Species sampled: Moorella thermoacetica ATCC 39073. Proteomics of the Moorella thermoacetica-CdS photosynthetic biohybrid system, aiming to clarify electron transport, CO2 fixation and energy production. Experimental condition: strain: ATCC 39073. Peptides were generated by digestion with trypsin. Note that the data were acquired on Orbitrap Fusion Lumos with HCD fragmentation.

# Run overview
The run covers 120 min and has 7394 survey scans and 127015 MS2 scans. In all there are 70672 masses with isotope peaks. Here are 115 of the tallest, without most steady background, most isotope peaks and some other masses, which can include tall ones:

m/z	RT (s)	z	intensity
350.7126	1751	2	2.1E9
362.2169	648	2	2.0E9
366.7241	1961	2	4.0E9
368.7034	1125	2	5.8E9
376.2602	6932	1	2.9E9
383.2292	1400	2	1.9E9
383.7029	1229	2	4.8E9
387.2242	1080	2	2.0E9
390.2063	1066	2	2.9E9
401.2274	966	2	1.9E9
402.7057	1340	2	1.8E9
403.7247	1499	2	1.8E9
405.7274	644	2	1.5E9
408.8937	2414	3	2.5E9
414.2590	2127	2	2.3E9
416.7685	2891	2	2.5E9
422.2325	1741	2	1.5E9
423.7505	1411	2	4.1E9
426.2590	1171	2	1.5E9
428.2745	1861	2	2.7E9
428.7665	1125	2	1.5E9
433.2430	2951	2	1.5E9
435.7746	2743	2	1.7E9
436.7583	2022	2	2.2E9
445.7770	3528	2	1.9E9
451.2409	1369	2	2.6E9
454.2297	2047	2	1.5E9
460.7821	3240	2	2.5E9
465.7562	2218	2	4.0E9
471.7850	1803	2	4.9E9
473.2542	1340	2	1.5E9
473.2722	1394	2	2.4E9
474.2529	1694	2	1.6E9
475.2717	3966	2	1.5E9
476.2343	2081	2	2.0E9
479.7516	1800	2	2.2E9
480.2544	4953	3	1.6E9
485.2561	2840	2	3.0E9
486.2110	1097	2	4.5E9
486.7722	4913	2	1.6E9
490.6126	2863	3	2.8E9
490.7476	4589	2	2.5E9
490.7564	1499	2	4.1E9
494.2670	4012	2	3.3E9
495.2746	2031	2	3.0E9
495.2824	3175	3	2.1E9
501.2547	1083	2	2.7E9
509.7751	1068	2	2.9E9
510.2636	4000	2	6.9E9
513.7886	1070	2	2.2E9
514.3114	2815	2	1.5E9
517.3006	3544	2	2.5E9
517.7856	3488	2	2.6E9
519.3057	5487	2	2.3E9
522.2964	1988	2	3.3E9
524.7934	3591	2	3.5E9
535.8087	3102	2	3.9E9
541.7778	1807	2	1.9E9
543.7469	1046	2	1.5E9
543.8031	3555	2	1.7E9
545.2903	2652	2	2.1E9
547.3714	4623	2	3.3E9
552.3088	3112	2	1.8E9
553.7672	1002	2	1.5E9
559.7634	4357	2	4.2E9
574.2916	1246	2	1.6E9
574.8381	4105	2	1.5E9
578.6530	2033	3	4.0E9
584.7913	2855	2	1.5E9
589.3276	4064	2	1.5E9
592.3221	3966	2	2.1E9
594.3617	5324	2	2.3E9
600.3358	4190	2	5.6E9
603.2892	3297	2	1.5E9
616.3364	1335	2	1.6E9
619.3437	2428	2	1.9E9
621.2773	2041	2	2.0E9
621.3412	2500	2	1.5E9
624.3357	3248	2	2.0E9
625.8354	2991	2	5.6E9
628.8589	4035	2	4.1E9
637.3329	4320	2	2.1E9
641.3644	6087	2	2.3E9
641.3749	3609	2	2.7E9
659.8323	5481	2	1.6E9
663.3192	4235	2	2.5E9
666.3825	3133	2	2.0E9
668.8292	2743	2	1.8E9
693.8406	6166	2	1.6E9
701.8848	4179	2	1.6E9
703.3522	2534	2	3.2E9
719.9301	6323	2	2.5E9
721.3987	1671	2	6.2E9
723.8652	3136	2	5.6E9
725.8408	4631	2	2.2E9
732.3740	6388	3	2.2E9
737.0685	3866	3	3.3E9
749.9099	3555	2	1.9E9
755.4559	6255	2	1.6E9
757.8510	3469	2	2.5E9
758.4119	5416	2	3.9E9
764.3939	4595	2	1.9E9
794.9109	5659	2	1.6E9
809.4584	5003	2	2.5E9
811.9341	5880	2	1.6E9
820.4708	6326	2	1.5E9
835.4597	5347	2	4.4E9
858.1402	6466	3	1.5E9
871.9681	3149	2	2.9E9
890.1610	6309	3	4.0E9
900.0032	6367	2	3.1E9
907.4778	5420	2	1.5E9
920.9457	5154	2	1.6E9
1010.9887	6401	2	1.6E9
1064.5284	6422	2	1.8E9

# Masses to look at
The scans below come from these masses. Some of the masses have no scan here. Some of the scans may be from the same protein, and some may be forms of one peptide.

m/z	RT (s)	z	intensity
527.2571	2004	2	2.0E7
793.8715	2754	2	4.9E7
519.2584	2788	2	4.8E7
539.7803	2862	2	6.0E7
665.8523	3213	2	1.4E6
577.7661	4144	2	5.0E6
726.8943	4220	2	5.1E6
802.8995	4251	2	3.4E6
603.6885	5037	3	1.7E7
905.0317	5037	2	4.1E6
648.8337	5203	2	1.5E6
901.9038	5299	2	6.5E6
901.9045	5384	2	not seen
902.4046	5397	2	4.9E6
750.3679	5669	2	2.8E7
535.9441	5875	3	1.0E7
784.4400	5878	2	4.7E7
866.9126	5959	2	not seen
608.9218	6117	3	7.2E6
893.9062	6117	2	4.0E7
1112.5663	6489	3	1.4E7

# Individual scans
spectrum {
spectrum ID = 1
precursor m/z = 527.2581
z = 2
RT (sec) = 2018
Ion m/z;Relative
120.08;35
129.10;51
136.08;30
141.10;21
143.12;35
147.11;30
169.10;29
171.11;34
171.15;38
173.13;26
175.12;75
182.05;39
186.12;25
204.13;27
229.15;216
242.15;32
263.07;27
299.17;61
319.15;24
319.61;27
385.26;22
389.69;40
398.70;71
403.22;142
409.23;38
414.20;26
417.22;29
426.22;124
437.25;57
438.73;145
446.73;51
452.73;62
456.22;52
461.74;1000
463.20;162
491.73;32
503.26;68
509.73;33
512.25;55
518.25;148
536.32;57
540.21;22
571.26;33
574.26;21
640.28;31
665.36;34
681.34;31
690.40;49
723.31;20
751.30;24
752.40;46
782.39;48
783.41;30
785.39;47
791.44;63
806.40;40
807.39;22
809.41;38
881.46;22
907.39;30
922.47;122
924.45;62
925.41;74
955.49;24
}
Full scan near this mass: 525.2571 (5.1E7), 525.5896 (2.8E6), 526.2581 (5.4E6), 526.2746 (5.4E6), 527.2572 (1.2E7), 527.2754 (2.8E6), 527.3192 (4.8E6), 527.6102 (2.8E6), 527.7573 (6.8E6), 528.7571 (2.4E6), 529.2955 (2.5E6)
Assignment: DM[+15.9949]TYAAPLR
Confidence: 90%
From: DNA-directed RNA polymerase subunit beta (rpoB, Q2RFN9)
Matched peaks: 175.12 [y1], 385.26 [y3], 690.40 [y6], 791.44 [y7], 263.07 [b2], 136.08 [Y immonium]
Likely also present: QHSIAATDVAVQVTGSQPHR, 4+, precursor 526.27. Ions: 409.23 [y3], 681.34 [y6], 782.39 [y7], 881.46 [y8]

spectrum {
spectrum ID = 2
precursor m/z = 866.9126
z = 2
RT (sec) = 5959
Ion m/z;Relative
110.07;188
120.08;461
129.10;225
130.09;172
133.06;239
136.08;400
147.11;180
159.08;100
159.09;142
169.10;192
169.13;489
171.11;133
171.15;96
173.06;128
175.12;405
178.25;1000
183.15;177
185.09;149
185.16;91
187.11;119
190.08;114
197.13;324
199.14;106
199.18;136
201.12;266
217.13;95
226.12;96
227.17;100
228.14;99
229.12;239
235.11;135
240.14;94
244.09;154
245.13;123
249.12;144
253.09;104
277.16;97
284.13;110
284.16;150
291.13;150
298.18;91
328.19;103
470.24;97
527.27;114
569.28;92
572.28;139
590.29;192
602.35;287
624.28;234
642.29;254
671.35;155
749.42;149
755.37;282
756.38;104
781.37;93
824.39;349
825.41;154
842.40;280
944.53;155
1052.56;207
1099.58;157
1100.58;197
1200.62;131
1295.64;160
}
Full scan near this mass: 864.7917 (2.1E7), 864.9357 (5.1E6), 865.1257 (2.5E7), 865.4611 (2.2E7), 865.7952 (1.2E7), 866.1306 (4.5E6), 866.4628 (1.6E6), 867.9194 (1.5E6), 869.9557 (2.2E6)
Assignment: ELFHDISPIQDFTGN
Confidence: 99%
From: DNA-directed RNA polymerase subunit beta (rpoB, Q2RFN9)
Matched peaks: 133.06 [y1], 190.08 [y2], 291.13 [y3], 642.29 [b5], 755.37 [b6], 842.40 [b7], 470.24 [b8++], 1052.56 [b9], 1295.64 [b11], 173.06 [y2-NH3], 624.28 [b5-H2O], 824.39 [b7-H2O], 298.18 [int(ISP)], 110.07 [H immonium], 120.08 [F immonium]

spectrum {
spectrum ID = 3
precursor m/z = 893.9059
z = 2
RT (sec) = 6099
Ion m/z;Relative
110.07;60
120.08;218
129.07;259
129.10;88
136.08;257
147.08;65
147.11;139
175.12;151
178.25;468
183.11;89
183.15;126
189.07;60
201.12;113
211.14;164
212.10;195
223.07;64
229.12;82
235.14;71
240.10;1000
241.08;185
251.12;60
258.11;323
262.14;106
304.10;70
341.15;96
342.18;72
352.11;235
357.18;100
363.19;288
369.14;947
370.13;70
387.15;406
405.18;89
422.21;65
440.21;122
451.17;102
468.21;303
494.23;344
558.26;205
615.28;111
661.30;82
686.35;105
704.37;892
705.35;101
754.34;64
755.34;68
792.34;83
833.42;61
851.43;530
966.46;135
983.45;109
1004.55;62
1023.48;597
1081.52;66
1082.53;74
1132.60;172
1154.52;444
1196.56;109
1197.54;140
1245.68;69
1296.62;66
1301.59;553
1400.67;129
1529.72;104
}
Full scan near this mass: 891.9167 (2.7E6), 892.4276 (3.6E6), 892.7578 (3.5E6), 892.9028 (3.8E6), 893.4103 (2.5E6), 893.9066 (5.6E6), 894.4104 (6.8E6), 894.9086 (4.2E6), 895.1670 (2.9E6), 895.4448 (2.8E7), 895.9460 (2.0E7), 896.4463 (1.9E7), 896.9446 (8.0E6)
Assignment: EQEVFMGDFPLMTDK
Confidence: 99%
From: DNA-directed RNA polymerase subunit beta (rpoB, Q2RFN9)
Matched peaks: 147.11 [y1], 262.14 [y2], 363.19 [y3], 494.23 [y4], 704.37 [y6], 851.43 [y7], 966.46 [y8], 1023.48 [y9], 1154.52 [y10], 1301.59 [y11], 1400.67 [y12], 1529.72 [y13], 258.11 [b2], 387.15 [b3], 129.10 [y1-H2O], 686.35 [y6-H2O], 833.42 [y7-H2O], 240.10 [b2-H2O], 241.08 [b2-NH3], 369.14 [b3-H2O], 370.13 [b3-NH3], 468.21 [b4-H2O], 615.28 [b5-H2O], 183.15 [int(PL-CO)], 189.07 [int(MG)], 201.12 [int(EV-CO)], 211.14 [int(PL)], 229.12 [int(EV)], 304.10 [int(MGD)], 342.18 [int(PLM)], 357.18 [int(QEV)], 558.26 [int(PLMTD)], 120.08 [F immonium]

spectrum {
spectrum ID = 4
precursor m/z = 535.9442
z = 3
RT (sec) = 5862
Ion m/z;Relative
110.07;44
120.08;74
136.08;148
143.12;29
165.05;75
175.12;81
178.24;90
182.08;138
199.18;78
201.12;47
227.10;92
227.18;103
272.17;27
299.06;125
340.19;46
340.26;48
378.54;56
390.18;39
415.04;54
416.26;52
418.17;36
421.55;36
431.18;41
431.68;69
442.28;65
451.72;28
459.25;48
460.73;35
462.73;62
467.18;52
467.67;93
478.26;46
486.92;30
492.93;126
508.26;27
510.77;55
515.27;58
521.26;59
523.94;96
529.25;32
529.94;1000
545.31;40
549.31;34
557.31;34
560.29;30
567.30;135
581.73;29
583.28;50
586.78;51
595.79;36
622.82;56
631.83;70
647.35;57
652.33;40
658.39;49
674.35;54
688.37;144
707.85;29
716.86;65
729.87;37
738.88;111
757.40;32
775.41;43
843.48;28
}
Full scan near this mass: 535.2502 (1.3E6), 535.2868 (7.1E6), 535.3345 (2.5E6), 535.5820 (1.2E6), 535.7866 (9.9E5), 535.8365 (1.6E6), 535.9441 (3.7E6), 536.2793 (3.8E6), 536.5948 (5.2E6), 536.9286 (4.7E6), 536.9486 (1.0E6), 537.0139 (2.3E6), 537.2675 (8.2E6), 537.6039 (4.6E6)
Assignment: no confident match

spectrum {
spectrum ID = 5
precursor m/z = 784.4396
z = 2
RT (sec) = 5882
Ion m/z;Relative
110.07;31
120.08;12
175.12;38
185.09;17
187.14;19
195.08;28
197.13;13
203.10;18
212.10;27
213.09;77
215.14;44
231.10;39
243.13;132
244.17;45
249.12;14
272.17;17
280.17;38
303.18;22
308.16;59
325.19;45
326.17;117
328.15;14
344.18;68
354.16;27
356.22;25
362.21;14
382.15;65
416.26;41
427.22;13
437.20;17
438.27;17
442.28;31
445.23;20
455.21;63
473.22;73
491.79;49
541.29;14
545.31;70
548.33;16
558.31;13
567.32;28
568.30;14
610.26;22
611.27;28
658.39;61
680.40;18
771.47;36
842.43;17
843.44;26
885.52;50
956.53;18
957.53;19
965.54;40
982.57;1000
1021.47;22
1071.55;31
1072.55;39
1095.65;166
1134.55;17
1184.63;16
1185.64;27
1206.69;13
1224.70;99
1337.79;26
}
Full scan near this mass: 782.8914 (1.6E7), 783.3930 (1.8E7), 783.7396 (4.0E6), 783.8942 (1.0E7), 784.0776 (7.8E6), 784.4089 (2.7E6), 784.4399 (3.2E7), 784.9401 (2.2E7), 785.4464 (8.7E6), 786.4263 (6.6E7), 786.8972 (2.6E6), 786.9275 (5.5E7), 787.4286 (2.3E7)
Assignment: ETLELPNLIEIQR
Confidence: 99%
From: DNA-directed RNA polymerase subunit beta (rpoB, Q2RFN9)
Matched peaks: 175.12 [y1], 303.18 [y2], 416.26 [y3], 545.31 [y4], 658.39 [y5], 771.47 [y6], 885.52 [y7], 982.57 [y8], 491.79 [y8++], 1095.65 [y9], 548.33 [y9++], 1224.70 [y10], 1337.79 [y11], 231.10 [b2], 344.18 [b3], 473.22 [b4], 965.54 [y8-NH3], 1206.69 [y10-H2O], 213.09 [b2-H2O], 326.17 [b3-H2O], 455.21 [b4-H2O], 568.30 [b5-H2O], 203.10 [a2], 445.23 [a4], 187.14 [int(TL-CO)], 197.13 [int(TL-H2O)], 212.10 [int(PN)], 215.14 [int(TL)], 243.13 [int(LE)], 325.19 [int(LPN)], 356.22 [int(LEL)], 438.27 [int(LPNL)], 567.32 [int(PNLIE)], 680.40 [int(PNLIEI)]

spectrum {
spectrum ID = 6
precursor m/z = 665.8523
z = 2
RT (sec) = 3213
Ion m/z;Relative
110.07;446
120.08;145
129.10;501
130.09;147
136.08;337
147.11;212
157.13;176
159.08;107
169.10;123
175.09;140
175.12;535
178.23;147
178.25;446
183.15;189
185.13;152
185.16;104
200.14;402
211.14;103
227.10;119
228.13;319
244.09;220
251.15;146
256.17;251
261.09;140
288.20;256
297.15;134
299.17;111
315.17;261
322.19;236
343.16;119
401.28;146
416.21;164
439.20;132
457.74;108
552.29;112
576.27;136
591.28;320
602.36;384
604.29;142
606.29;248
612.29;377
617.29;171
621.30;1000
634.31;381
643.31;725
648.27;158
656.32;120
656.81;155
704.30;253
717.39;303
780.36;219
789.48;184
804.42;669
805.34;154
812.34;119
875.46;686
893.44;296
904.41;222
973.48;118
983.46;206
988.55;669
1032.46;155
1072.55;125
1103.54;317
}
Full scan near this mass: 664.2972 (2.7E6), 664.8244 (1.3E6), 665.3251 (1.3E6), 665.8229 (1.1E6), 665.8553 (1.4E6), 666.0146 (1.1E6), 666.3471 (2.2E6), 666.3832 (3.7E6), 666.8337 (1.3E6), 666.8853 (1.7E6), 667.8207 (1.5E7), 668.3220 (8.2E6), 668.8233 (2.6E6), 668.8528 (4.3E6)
Assignment: GEGVLASN[+0.9840]GALSVR
Confidence: 99%
From: Phosphoenolpyruvate carboxykinase (ATP) 2 (pckA2, Q2RH96)
Matched peaks: 175.12 [y1], 602.36 [y6], 717.39 [y7], 804.42 [y8], 875.46 [y9], 988.55 [y10], 244.09 [b3], 343.16 [b4], 159.08 [a2], 315.17 [a4]

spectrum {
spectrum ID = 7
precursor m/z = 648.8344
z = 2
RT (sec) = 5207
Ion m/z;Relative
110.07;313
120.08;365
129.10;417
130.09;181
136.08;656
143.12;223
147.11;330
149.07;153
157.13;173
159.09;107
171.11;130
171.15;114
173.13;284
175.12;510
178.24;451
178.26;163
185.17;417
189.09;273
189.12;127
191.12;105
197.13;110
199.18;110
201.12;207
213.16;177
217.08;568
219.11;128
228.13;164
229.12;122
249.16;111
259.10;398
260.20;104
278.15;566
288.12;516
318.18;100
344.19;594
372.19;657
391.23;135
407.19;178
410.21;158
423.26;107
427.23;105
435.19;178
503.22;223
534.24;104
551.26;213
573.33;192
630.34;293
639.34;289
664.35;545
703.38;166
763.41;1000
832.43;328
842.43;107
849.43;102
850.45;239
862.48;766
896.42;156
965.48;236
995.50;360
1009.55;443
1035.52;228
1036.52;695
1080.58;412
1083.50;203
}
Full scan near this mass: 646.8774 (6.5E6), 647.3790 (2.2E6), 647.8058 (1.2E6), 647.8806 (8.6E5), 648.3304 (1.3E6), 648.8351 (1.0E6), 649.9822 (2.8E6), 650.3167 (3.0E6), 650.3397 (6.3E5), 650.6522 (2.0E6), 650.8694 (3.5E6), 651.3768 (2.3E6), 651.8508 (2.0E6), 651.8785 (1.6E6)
Assignment: SEAFVVLNFDR
Confidence: 99%
From: Phosphoenolpyruvate carboxykinase (ATP) 2 (pckA2, Q2RH96)
Matched peaks: 175.12 [y1], 551.26 [y4], 664.35 [y5], 763.41 [y6], 862.48 [y7], 1009.55 [y8], 1080.58 [y9], 217.08 [b2], 288.12 [b3], 435.19 [b4], 189.09 [a2], 407.19 [a4], 318.18 [int(AFV)], 120.08 [F immonium]

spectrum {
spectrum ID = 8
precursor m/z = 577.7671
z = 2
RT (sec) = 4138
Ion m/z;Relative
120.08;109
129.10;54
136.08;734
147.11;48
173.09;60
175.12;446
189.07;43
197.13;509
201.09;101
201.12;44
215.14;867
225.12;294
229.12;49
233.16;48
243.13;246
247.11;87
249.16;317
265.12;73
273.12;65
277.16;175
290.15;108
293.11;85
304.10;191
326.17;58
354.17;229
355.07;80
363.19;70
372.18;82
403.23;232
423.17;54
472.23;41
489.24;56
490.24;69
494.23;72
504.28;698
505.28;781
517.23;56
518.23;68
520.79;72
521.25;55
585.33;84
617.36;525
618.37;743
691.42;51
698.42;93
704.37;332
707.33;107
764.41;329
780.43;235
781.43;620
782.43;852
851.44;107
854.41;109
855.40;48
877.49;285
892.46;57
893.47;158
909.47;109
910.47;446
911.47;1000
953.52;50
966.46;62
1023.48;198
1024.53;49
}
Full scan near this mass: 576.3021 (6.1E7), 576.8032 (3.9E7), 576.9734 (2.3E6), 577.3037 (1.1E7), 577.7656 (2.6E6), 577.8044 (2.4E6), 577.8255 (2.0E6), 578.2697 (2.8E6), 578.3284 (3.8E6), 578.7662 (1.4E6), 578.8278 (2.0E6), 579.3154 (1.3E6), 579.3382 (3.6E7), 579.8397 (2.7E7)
Compared with scan 3, the neutral mass is about 632.28 Da lighter. Shared peaks include that scan's y1, y3, y4, y6, y7, y8 and y9.
Assignment: MGDFPLMTDK
Confidence: 90%
From: DNA-directed RNA polymerase subunit beta (rpoB, Q2RFN9)
Matched peaks: 147.11 [y1], 363.19 [y3], 494.23 [y4], 704.37 [y6], 851.44 [y7], 966.46 [y8], 1023.48 [y9], 189.07 [b2], 304.10 [b3], 129.10 [y1-H2O], 120.08 [F immonium]

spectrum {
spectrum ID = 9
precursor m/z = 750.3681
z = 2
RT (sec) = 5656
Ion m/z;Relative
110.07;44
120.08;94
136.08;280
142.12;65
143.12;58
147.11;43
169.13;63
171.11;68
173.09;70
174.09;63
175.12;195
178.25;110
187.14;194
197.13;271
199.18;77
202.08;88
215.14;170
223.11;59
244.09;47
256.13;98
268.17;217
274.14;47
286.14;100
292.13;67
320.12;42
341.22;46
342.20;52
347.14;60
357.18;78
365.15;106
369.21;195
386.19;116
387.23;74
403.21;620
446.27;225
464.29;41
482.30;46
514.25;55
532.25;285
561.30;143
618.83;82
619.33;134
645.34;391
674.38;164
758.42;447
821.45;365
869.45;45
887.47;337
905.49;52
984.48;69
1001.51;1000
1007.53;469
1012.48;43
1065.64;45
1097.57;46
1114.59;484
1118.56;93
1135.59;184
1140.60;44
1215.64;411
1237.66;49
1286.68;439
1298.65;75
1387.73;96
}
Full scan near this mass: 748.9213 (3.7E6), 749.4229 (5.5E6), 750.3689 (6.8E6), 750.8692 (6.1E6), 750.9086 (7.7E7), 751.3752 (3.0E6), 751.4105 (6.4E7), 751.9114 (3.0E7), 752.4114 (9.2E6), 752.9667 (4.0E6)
Assignment: NSYQWFIDTGLR
Confidence: 99%
From: DNA-directed RNA polymerase subunit beta (rpoB, Q2RFN9)
Matched peaks: 175.12 [y1], 446.27 [y4], 561.30 [y5], 674.38 [y6], 821.45 [y7], 1007.53 [y8], 1135.59 [y9], 1298.65 [y10], 202.08 [b2], 365.15 [b3], 1118.56 [y9-NH3], 347.14 [b3-H2O], 174.09 [a2], 120.08 [F immonium], 136.08 [Y immonium]
Likely also present: LTATLNELLEPMR, 2+, precursor 750.91. Ions: 215.14 [b2], 387.23 [b4], 403.21 [y3], 532.25 [y4], 645.34 [y5], 758.42 [y6], 887.47 [y7], 1001.51 [y8], 1114.59 [y9], 1215.64 [y10], 1286.68 [y11], 1387.73 [y12]

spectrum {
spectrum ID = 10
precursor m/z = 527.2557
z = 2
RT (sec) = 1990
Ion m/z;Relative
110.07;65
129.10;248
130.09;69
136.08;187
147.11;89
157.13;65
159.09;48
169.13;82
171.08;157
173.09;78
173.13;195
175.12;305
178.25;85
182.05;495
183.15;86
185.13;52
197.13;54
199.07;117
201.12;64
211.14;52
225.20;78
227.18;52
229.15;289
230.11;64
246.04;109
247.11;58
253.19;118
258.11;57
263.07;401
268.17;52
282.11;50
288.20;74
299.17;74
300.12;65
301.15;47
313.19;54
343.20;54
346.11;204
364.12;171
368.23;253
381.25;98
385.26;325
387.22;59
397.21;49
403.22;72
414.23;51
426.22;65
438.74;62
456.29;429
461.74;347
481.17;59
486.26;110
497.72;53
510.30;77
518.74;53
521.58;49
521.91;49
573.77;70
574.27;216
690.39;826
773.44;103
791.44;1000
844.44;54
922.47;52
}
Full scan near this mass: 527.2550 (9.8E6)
The same precursor as scan 1 and at about the same time. The peaks in common include that scan's b2, y1, y3, y6 and y7.
Assignment: DM[+15.9949]TYAAPLR
Confidence: 99%
From: DNA-directed RNA polymerase subunit beta (rpoB, Q2RFN9)
Matched peaks: 175.12 [y1], 288.20 [y2], 385.26 [y3], 456.29 [y4], 690.39 [y6], 791.44 [y7], 263.07 [b2], 364.12 [b3], 368.23 [y3-NH3], 510.30 [y5-NH3], 773.44 [y7-H2O], 387.22 [y7-H2O++], 199.07 [b2-CH4SO], 300.12 [b3-CH4SO], 346.11 [b3-H2O], 518.74 [p-NH3++], 183.15 [int(PL-CO)], 211.14 [int(PL)], 136.08 [Y immonium]

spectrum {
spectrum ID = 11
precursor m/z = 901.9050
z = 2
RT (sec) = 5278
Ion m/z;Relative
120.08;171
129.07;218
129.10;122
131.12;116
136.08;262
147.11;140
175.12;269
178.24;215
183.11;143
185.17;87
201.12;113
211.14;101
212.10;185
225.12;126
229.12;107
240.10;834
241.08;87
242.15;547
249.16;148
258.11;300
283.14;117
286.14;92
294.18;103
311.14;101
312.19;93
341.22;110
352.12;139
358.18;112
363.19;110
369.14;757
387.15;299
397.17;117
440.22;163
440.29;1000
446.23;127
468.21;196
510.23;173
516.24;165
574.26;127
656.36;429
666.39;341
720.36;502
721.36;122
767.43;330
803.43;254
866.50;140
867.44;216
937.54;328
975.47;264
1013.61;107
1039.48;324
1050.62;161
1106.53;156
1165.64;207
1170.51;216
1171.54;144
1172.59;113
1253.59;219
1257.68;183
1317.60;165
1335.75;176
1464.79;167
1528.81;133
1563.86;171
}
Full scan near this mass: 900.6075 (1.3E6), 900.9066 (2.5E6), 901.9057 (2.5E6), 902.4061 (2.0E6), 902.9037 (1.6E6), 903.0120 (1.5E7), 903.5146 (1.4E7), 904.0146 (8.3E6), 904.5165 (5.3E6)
Compared with scan 3, this peptide measures about 16.00 Da heavier. Shared peaks include that scan's b2, b3, y1 and y3. Moved by the same mass: that scan's y4 to 510.23, y6 to 720.36, y7 to 867.44, y9 to 1039.48, y10 to 1170.51.
Assignment: EQEVFMGDFPLM[+15.9949]TDK
Confidence: 99%
From: DNA-directed RNA polymerase subunit beta (rpoB, Q2RFN9)
Matched peaks: 147.11 [y1], 363.19 [y3], 510.23 [y4], 720.36 [y6], 867.44 [y7], 1039.48 [y9], 1170.51 [y10], 1317.60 [y11], 258.11 [b2], 387.15 [b3], 129.10 [y1-H2O], 446.23 [y4-CH4SO], 656.36 [y6-CH4SO], 803.43 [y7-CH4SO], 1106.53 [y10-CH4SO], 1253.59 [y11-CH4SO], 240.10 [b2-H2O], 241.08 [b2-NH3], 369.14 [b3-H2O], 468.21 [b4-H2O], 358.18 [int(PLM[+15.9949])], 574.26 [int(PLM[+15.9949]TD)], 120.08 [F immonium]

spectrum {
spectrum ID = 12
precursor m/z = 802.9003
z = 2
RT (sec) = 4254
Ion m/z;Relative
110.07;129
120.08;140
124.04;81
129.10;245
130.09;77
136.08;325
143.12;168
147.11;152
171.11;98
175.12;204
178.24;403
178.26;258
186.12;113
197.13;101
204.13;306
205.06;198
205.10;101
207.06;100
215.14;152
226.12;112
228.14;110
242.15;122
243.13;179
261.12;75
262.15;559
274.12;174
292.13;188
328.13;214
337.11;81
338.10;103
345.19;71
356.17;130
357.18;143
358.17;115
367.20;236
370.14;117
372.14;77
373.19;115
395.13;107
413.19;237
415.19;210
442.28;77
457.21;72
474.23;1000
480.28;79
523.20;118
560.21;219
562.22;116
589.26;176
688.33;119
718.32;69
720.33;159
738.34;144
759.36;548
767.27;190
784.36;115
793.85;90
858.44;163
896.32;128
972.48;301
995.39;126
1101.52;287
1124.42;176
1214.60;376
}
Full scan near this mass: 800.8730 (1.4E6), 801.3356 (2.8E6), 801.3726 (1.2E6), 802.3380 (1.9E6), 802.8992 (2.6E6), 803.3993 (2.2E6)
Assignment: FGSVLENVAVDPDSR
Confidence: 99%
From: Phosphoenolpyruvate carboxykinase (ATP) 2 (pckA2, Q2RH96)
Matched peaks: 175.12 [y1], 262.15 [y2], 474.23 [y4], 589.26 [y5], 688.33 [y6], 759.36 [y7], 858.44 [y8], 972.48 [y9], 1101.52 [y10], 1214.60 [y11], 205.10 [b2], 292.13 [b3], 457.21 [y4-NH3], 274.12 [b3-H2O], 373.19 [b4-H2O], 357.18 [int(LEN)], 120.08 [F immonium]

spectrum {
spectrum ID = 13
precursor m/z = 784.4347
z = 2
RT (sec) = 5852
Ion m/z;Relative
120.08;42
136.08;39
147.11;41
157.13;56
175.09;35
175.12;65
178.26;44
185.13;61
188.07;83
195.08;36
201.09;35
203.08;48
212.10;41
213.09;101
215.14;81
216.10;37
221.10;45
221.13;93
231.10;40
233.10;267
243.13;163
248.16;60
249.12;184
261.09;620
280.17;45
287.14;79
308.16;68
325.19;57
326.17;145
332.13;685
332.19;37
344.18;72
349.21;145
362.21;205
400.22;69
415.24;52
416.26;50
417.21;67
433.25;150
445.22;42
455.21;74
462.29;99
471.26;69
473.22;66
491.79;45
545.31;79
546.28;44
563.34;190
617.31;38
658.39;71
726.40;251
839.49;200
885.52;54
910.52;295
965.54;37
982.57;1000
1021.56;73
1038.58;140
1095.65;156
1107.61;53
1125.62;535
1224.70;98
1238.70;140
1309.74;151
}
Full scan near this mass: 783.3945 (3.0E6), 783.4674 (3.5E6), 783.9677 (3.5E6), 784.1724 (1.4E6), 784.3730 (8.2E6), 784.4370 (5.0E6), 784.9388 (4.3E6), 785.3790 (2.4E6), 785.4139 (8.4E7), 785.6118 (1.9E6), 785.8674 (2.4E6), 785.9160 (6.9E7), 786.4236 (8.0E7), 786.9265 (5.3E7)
Same precursor as scan 5 and at about the same time. Recurring here: that scan's y3, y4, y5, y7, y8, y8++, y9 and y10.
Assignment: ETLELPNLIEIQR
Confidence: 90%
From: DNA-directed RNA polymerase subunit beta (rpoB, Q2RFN9)
Matched peaks: 175.12 [y1], 416.26 [y3], 545.31 [y4], 658.39 [y5], 885.52 [y7], 982.57 [y8], 491.79 [y8++], 1095.65 [y9], 1224.70 [y10], 231.10 [b2], 344.18 [b3], 473.22 [b4], 965.54 [y8-NH3], 213.09 [b2-H2O], 326.17 [b3-H2O], 455.21 [b4-H2O], 325.19 [int(LPN)]
Likely also present: MEALSQALYTLTTK, 2+, precursor 785.42. Ions: 147.11 [y1], 248.16 [y2], 261.09 [b2], 332.13 [b3], 349.21 [y3], 462.29 [y4], 563.34 [y5], 726.40 [y6], 839.49 [y7], 910.52 [y8], 1038.58 [y9], 1125.62 [y10], 1238.70 [y11], 1309.74 [y12]

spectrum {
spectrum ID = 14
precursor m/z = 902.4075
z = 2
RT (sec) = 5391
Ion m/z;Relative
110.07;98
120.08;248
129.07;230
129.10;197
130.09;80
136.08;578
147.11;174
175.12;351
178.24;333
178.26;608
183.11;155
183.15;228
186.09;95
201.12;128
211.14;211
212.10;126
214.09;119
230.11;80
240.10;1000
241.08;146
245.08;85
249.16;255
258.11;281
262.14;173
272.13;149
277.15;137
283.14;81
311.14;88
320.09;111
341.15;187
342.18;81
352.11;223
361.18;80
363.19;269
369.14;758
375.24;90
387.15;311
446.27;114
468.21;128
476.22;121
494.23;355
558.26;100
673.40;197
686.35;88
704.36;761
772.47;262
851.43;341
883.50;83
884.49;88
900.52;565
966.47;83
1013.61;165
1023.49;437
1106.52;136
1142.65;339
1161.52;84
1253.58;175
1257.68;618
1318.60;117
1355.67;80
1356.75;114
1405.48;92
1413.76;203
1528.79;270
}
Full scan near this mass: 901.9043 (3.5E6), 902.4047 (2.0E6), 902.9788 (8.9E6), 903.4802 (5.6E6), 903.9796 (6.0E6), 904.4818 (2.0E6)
Assignment: EQEVFM[+15.9949]GDFPLMTDK via the M+1 peak
Confidence: 99%
From: DNA-directed RNA polymerase subunit beta (rpoB, Q2RFN9)
Matched peaks: 147.11 [y1], 262.14 [y2], 363.19 [y3], 494.23 [y4], 704.36 [y6], 851.43 [y7], 966.47 [y8], 1023.49 [y9], 258.11 [b2], 387.15 [b3], 129.10 [y1-H2O], 130.09 [y1-NH3], 476.22 [y4-H2O], 686.35 [y6-H2O], 1106.52 [y10-CH4SO], 1253.58 [y11-CH4SO], 240.10 [b2-H2O], 241.08 [b2-NH3], 369.14 [b3-H2O], 468.21 [b4-H2O], 230.11 [a2], 320.09 [int(M[+15.9949]GD)], 342.18 [int(PLM)], 558.26 [int(PLMTD)], 120.08 [F immonium]

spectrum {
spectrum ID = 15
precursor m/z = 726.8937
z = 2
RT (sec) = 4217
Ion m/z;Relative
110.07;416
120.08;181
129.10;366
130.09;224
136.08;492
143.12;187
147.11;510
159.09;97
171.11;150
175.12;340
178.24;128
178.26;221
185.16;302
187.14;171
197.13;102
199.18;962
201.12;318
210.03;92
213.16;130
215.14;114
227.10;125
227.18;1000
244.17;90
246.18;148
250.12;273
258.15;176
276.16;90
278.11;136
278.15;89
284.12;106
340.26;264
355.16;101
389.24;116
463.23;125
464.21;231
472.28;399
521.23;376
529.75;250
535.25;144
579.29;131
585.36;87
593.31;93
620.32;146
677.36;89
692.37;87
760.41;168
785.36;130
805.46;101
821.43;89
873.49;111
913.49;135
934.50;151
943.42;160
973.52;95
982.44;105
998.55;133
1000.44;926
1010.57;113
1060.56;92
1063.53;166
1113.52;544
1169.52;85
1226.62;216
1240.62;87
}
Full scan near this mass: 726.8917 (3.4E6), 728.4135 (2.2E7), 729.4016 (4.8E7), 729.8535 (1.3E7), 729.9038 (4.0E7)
Assignment: LIIIGGTSYAGEMK
Confidence: 99%
From: Phosphoenolpyruvate carboxykinase (ATP) 2 (pckA2, Q2RH96)
Matched peaks: 147.11 [y1], 278.15 [y2], 464.21 [y4], 535.25 [y5], 785.36 [y7], 943.42 [y9], 1000.44 [y10], 1113.52 [y11], 1226.62 [y12], 227.18 [b2], 340.26 [b3], 129.10 [y1-H2O], 130.09 [y1-NH3], 982.44 [y10-H2O], 199.18 [a2], 143.12 [int(IG-CO)], 171.11 [int(IG)], 136.08 [Y immonium]

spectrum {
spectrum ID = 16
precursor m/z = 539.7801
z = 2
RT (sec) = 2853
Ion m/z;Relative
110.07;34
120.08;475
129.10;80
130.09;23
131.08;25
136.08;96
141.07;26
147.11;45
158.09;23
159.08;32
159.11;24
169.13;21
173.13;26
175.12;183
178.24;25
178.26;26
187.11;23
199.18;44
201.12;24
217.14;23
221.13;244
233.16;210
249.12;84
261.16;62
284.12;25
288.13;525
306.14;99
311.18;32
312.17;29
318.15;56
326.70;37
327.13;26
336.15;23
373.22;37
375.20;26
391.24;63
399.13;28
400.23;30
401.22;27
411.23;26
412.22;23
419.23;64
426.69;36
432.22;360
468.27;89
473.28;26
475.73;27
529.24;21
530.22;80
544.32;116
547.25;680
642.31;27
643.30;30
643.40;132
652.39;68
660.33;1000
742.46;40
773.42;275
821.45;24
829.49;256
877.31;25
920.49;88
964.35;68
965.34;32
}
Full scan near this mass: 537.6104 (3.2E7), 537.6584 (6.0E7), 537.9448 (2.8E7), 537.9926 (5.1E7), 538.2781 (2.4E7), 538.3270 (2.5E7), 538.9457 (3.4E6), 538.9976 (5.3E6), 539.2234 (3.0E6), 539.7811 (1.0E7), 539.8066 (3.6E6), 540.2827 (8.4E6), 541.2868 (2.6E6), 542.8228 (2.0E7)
Assignment: GTFIIN[+0.9840]GAER
Confidence: 99%
From: DNA-directed RNA polymerase subunit beta (rpoB, Q2RFN9)
Matched peaks: 175.12 [y1], 375.20 [y3], 432.22 [y4], 547.25 [y5], 660.33 [y6], 773.42 [y7], 920.49 [y8], 159.08 [b2], 306.14 [b3], 419.23 [b4], 158.09 [y1-NH3], 529.24 [y5-H2O], 530.22 [y5-NH3], 642.31 [y6-H2O], 141.07 [b2-H2O], 288.13 [b3-H2O], 401.22 [b4-H2O], 131.08 [a2], 391.24 [a4], 221.13 [int(TF-CO)], 233.16 [int(FI-CO)], 249.12 [int(TF)], 261.16 [int(FI)], 120.08 [F immonium]

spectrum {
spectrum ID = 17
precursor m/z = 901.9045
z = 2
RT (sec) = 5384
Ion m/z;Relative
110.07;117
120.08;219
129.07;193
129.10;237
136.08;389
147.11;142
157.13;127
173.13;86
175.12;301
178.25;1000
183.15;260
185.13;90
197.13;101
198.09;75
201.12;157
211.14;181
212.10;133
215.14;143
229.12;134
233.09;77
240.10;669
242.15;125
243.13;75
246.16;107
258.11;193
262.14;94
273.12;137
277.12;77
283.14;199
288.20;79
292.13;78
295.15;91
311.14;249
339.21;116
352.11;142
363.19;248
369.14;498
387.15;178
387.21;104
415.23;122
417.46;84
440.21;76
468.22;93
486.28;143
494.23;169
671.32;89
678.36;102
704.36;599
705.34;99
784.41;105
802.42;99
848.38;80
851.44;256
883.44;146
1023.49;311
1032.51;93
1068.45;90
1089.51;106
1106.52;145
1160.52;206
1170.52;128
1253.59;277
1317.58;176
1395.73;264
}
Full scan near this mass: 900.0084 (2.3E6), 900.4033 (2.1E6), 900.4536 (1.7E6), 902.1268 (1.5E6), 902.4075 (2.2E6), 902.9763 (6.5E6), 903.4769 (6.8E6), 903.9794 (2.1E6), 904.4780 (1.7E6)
Same precursor as scan 11, but 2 min later. A modification may sit on another residue here, which would move the fragments between the two sites. Shared peaks include scan 11's b2, b3, y1, y3, y10 and y11.
Assignment: EQEVFM[+15.9949]GDFPLMTDK
Confidence: 99%
From: DNA-directed RNA polymerase subunit beta (rpoB, Q2RFN9)
Matched peaks: 147.11 [y1], 262.14 [y2], 363.19 [y3], 494.23 [y4], 704.36 [y6], 851.44 [y7], 1023.49 [y9], 1170.52 [y10], 1317.58 [y11], 258.11 [b2], 387.15 [b3], 129.10 [y1-H2O], 1106.52 [y10-CH4SO], 1253.59 [y11-CH4SO], 240.10 [b2-H2O], 369.14 [b3-H2O], 120.08 [F immonium]

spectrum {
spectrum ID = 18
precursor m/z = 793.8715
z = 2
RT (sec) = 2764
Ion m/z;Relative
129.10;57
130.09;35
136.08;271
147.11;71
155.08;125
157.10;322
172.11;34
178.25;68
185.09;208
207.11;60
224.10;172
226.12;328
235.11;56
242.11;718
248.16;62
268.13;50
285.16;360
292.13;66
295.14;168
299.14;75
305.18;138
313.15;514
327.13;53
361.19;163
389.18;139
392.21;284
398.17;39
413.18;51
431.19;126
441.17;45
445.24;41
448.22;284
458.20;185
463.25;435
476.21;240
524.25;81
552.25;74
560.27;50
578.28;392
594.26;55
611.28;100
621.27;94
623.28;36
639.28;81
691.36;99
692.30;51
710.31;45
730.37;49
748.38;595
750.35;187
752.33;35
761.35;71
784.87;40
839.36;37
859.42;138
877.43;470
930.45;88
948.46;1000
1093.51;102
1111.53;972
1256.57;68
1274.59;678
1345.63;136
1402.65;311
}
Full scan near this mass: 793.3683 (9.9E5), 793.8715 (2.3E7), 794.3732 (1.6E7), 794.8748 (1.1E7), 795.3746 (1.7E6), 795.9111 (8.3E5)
Assignment: SPGAYYAEGIDASGTK
Confidence: 99%
From: DNA-directed RNA polymerase subunit beta (rpoB, Q2RFN9)
Matched peaks: 147.11 [y1], 248.16 [y2], 305.18 [y3], 392.21 [y4], 463.25 [y5], 578.28 [y6], 691.36 [y7], 748.38 [y8], 877.43 [y9], 948.46 [y10], 1111.53 [y11], 1274.59 [y12], 1345.63 [y13], 1402.65 [y14], 750.35 [y15++], 185.09 [b2], 242.11 [b3], 313.15 [b4], 476.21 [b5], 639.28 [b6], 710.31 [b7], 839.36 [b8], 129.10 [y1-H2O], 130.09 [y1-NH3], 445.24 [y5-H2O], 560.27 [y6-H2O], 730.37 [y8-H2O], 859.42 [y9-H2O], 930.45 [y10-H2O], 1093.51 [y11-H2O], 1256.57 [y12-H2O], 224.10 [b3-H2O], 295.14 [b4-H2O], 458.20 [b5-H2O], 621.27 [b6-H2O], 692.30 [b7-H2O], 157.10 [a2], 285.16 [a4], 448.22 [a5], 611.28 [a6], 155.08 [int(PG)], 207.11 [int(AY-CO)], 226.12 [int(PGA)], 235.11 [int(AY)], 292.13 [int(GAY)], 299.14 [int(YY-CO)], 327.13 [int(YY)], 389.18 [int(PGAY)], 398.17 [int(AYY)], 552.25 [int(PGAYY)], 623.28 [int(PGAYYA)], 136.08 [Y immonium]

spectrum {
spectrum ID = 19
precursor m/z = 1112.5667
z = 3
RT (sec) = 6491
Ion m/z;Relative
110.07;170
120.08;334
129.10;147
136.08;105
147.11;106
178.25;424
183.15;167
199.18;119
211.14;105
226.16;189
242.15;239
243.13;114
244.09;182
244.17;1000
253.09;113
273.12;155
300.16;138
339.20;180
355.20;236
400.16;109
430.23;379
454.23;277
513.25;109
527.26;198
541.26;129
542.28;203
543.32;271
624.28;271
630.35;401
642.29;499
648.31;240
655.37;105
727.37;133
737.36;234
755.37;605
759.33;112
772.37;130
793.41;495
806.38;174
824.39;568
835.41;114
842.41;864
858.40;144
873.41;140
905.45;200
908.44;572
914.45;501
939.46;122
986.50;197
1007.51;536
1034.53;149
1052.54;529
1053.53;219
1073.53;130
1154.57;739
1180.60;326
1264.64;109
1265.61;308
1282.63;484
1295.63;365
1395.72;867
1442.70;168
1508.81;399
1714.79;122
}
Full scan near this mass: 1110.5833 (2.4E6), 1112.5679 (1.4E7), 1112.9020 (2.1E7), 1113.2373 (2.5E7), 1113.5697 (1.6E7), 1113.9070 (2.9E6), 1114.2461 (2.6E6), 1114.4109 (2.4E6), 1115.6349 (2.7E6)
Relative to scan 2, this peptide measures about 1602.87 Da heavier. Recurring here: that scan's b5, b6, b7, b9 and b11.
Assignment: ELFHDISPIQDFTGNLILQFVDYSLGEPK
Confidence: 99%
From: DNA-directed RNA polymerase subunit beta (rpoB, Q2RFN9)
Matched peaks: 147.11 [y1], 244.17 [y2], 430.23 [y4], 543.32 [y5], 630.35 [y6], 793.41 [y7], 908.44 [y8], 1007.51 [y9], 1154.57 [y10], 1282.63 [y11], 1395.72 [y12], 1508.81 [y13], 243.13 [b2], 527.26 [b4], 642.29 [b5], 755.37 [b6], 842.41 [b7], 939.46 [b8], 1052.54 [b9], 1180.60 [b10], 1295.63 [b11], 1442.70 [b12], 772.37 [b13++], 914.45 [b16++], 129.10 [y1-H2O], 226.16 [y2-H2O], 355.20 [y3-H2O], 1265.61 [y11-NH3], 624.28 [b5-H2O], 737.36 [b6-H2O], 824.39 [b7-H2O], 1034.53 [b9-H2O], 905.45 [b16-H2O++], 183.15 [int(PI-CO)], 211.14 [int(PI)], 242.15 [int(IQ)], 244.09 [int(QD)], 253.09 [int(HD)], 273.12 [int(TGN)], 300.16 [int(LGE)], 339.20 [int(PIQ)], 400.16 [int(FHD)], 513.25 [int(LFHD)], 110.07 [H immonium], 120.08 [F immonium], 136.08 [Y immonium]

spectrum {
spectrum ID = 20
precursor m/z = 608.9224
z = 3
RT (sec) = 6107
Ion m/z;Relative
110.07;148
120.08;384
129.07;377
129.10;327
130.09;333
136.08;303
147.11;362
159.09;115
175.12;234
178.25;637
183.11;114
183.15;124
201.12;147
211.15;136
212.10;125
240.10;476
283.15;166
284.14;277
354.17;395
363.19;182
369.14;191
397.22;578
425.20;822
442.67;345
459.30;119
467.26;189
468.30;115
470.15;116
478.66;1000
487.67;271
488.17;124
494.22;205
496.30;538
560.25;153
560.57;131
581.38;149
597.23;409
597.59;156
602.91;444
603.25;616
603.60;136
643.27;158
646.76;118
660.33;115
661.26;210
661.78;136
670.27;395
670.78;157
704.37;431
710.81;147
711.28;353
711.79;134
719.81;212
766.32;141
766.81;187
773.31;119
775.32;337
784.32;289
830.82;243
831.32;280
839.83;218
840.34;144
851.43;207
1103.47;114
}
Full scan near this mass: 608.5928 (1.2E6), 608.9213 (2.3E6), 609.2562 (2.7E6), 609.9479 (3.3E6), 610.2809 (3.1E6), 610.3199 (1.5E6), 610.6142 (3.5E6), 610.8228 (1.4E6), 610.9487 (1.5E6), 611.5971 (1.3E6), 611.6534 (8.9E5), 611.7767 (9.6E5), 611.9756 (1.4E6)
Relative to scan 3, the neutral mass is about 37.95 Da heavier. Recurring here: scan 3's y1, y3, y4, y6 and y7.
Assignment: EQEVFMGDFPLMTDK plus a calcium ion in place of two protons (+37.947 Da), site not determined
Confidence: 90%
From: DNA-directed RNA polymerase subunit beta (rpoB, Q2RFN9)
Matched peaks: 147.11 [y1], 363.19 [y3], 494.22 [y4], 704.37 [y6], 851.43 [y7], 670.27 [y11++], 719.81 [y12++], 784.32 [y13++], 129.10 [y1-H2O], 130.09 [y1-NH3], 661.26 [y11-H2O++], 710.81 [y12-H2O++], 711.28 [y12-NH3++], 775.32 [y13-H2O++], 839.83 [y14-NH3++], 240.10 [b2-H2O], 369.14 [b3-H2O], 602.91 [p-H2O+++], 603.25 [p-NH3+++], 120.08 [F immonium]

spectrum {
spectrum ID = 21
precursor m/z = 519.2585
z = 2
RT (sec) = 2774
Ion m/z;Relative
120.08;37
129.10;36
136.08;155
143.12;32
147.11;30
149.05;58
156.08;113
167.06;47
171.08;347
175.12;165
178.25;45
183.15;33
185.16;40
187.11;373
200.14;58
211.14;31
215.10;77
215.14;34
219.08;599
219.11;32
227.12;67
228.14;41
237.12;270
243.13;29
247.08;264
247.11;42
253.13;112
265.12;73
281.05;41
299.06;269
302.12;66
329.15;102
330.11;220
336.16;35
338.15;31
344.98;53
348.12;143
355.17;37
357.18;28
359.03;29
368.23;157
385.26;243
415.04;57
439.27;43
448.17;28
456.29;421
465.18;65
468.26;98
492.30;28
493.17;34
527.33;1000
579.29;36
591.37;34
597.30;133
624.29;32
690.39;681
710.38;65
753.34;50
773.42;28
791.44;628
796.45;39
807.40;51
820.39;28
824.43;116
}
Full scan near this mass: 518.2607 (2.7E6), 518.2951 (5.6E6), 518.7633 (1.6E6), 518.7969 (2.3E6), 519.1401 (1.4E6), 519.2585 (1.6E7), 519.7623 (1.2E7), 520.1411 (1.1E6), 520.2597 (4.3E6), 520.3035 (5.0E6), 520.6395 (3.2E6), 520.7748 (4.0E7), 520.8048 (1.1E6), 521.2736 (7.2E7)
Compared with scan 10, this peptide measures about 15.99 Da lighter. Shared peaks include that scan's y1, y3, y4, y6 and y7. Moved by the same mass: that scan's b2 to 247.08, b3 to 348.12.
Assignment: DMTYAAPLR
Confidence: 99%
From: DNA-directed RNA polymerase subunit beta (rpoB, Q2RFN9)
Matched peaks: 175.12 [y1], 385.26 [y3], 456.29 [y4], 527.33 [y5], 690.39 [y6], 791.44 [y7], 247.08 [b2], 348.12 [b3], 368.23 [y3-NH3], 439.27 [y4-NH3], 330.11 [b3-H2O], 219.08 [a2], 183.15 [int(PL-CO)], 211.14 [int(PL)], 237.12 [int(TY-CO)], 247.11 [int(TY-H2O)], 265.12 [int(TY)], 336.16 [int(TYA)], 136.08 [Y immonium]

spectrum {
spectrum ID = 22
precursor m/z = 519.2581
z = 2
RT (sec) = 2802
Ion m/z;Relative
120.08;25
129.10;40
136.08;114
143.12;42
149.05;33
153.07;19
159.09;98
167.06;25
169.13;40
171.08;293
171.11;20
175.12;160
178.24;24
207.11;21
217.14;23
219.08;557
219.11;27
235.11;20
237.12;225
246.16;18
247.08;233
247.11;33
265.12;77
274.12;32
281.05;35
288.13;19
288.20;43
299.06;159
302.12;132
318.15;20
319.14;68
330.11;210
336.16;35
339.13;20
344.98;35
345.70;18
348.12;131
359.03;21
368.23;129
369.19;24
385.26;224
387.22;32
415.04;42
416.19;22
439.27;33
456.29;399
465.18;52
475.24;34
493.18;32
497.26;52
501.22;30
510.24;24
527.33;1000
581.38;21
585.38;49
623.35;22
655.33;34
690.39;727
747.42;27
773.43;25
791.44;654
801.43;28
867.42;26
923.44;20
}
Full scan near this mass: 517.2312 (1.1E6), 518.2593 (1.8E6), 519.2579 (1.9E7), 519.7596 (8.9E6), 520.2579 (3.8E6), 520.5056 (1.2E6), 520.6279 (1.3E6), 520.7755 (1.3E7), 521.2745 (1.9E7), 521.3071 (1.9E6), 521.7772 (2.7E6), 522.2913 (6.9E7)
Same precursor as scan 21 and at about the same time. Shared peaks include scan 21's b2, b3, y1, y3, y4, y5, y6 and y7.
Assignment: DMTYAAPLR
Confidence: 99%
From: DNA-directed RNA polymerase subunit beta (rpoB, Q2RFN9)
Matched peaks: 175.12 [y1], 288.20 [y2], 385.26 [y3], 456.29 [y4], 527.33 [y5], 690.39 [y6], 345.70 [y6++], 791.44 [y7], 247.08 [b2], 348.12 [b3], 368.23 [y3-NH3], 439.27 [y4-NH3], 773.43 [y7-H2O], 387.22 [y7-H2O++], 330.11 [b3-H2O], 493.18 [b4-H2O], 219.08 [a2], 207.11 [int(YA-CO)], 235.11 [int(YA)], 237.12 [int(TY-CO)], 247.11 [int(TY-H2O)], 265.12 [int(TY)], 318.15 [int(TYA-H2O)], 336.16 [int(TYA)], 136.08 [Y immonium]

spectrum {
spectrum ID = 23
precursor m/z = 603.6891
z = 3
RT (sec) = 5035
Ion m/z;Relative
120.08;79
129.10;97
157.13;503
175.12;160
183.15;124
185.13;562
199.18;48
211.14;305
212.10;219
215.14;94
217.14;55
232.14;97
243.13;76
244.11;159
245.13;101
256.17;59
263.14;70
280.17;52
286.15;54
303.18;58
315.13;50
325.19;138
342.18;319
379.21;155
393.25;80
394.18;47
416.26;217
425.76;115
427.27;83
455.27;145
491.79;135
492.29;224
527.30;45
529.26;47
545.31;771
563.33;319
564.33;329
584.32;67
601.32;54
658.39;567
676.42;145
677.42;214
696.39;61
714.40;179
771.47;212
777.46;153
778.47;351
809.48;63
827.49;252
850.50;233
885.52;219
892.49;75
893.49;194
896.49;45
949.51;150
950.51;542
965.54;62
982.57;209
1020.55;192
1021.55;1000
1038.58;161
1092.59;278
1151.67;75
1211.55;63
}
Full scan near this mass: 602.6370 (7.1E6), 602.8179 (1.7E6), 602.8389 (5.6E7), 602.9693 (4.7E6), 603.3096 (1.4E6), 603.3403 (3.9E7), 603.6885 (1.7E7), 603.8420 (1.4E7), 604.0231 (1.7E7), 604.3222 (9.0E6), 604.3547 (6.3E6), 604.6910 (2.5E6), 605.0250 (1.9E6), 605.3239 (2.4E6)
Relative to scan 5, the neutral mass is about 241.18 Da heavier. Shared peaks include scan 5's y2, y3, y4, y5, y6, y7, y8 and y8++. Shifted by that mass: scan 5's b4 to 714.40 (b6 here).
Assignment: IKETLELPNLIEIQR
Confidence: 98%
From: DNA-directed RNA polymerase subunit beta (rpoB, Q2RFN9)
Matched peaks: 175.12 [y1], 303.18 [y2], 416.26 [y3], 545.31 [y4], 658.39 [y5], 771.47 [y6], 885.52 [y7], 982.57 [y8], 491.79 [y8++], 714.40 [b6], 827.49 [b7], 1038.58 [b9], 1151.67 [b10], 286.15 [y2-NH3], 527.30 [y4-H2O], 965.54 [y8-NH3], 696.39 [b6-H2O], 809.48 [b7-H2O], 1021.55 [b9-NH3], 325.19 [int(LPN)]

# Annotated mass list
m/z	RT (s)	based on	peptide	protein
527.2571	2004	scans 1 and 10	DM[+15.9949]TYAAPLR	rpoB
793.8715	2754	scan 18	SPGAYYAEGIDASGTK	rpoB
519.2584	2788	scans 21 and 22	DMTYAAPLR	rpoB
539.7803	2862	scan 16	GTFIIN[+0.9840]GAER	rpoB
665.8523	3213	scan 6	GEGVLASN[+0.9840]GALSVR	pckA2
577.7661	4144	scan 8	MGDFPLMTDK	rpoB
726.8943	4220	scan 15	LIIIGGTSYAGEMK	pckA2
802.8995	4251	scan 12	FGSVLENVAVDPDSR	pckA2
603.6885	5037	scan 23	IKETLELPNLIEIQR	rpoB
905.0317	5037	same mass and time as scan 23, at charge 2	IKETLELPNLIEIQR	rpoB
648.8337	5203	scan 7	SEAFVVLNFDR	pckA2
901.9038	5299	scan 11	EQEVFMGDFPLM[+15.9949]TDK	rpoB
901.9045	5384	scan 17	EQEVFM[+15.9949]GDFPLMTDK	rpoB
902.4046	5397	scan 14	EQEVFM[+15.9949]GDFPLMTDK via the M+1 peak	rpoB
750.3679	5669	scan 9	NSYQWFIDTGLR	rpoB
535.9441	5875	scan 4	not assigned	-
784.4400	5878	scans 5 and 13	ETLELPNLIEIQR	rpoB
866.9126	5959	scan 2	ELFHDISPIQDFTGN	rpoB
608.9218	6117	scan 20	EQEVFMGDFPLMTDK with a calcium ion in place of two protons (+37.947 Da) (unlocalised)	rpoB
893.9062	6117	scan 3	EQEVFMGDFPLMTDK	rpoB
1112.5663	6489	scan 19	ELFHDISPIQDFTGNLILQFVDYSLGEPK	rpoB

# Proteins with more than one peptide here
- Scans 1, 2, 3, 5, 8, 9, 10, 11, 13, 14, 16, 17, 18, 19, 20, 21, 22 and 23: 10 peptides of DNA-directed RNA polymerase subunit beta (rpoB, Q2RFN9). These scans cover residues 18-73, 83-91, 106-130 and 139-154 of its 1141 residues.
- Scans 6, 7, 12 and 15: 4 peptides of Phosphoenolpyruvate carboxykinase (ATP) 2 (pckA2, Q2RH96). These scans cover residues 35-48, 170-180, 182-195 and 289-303 of its 526 residues.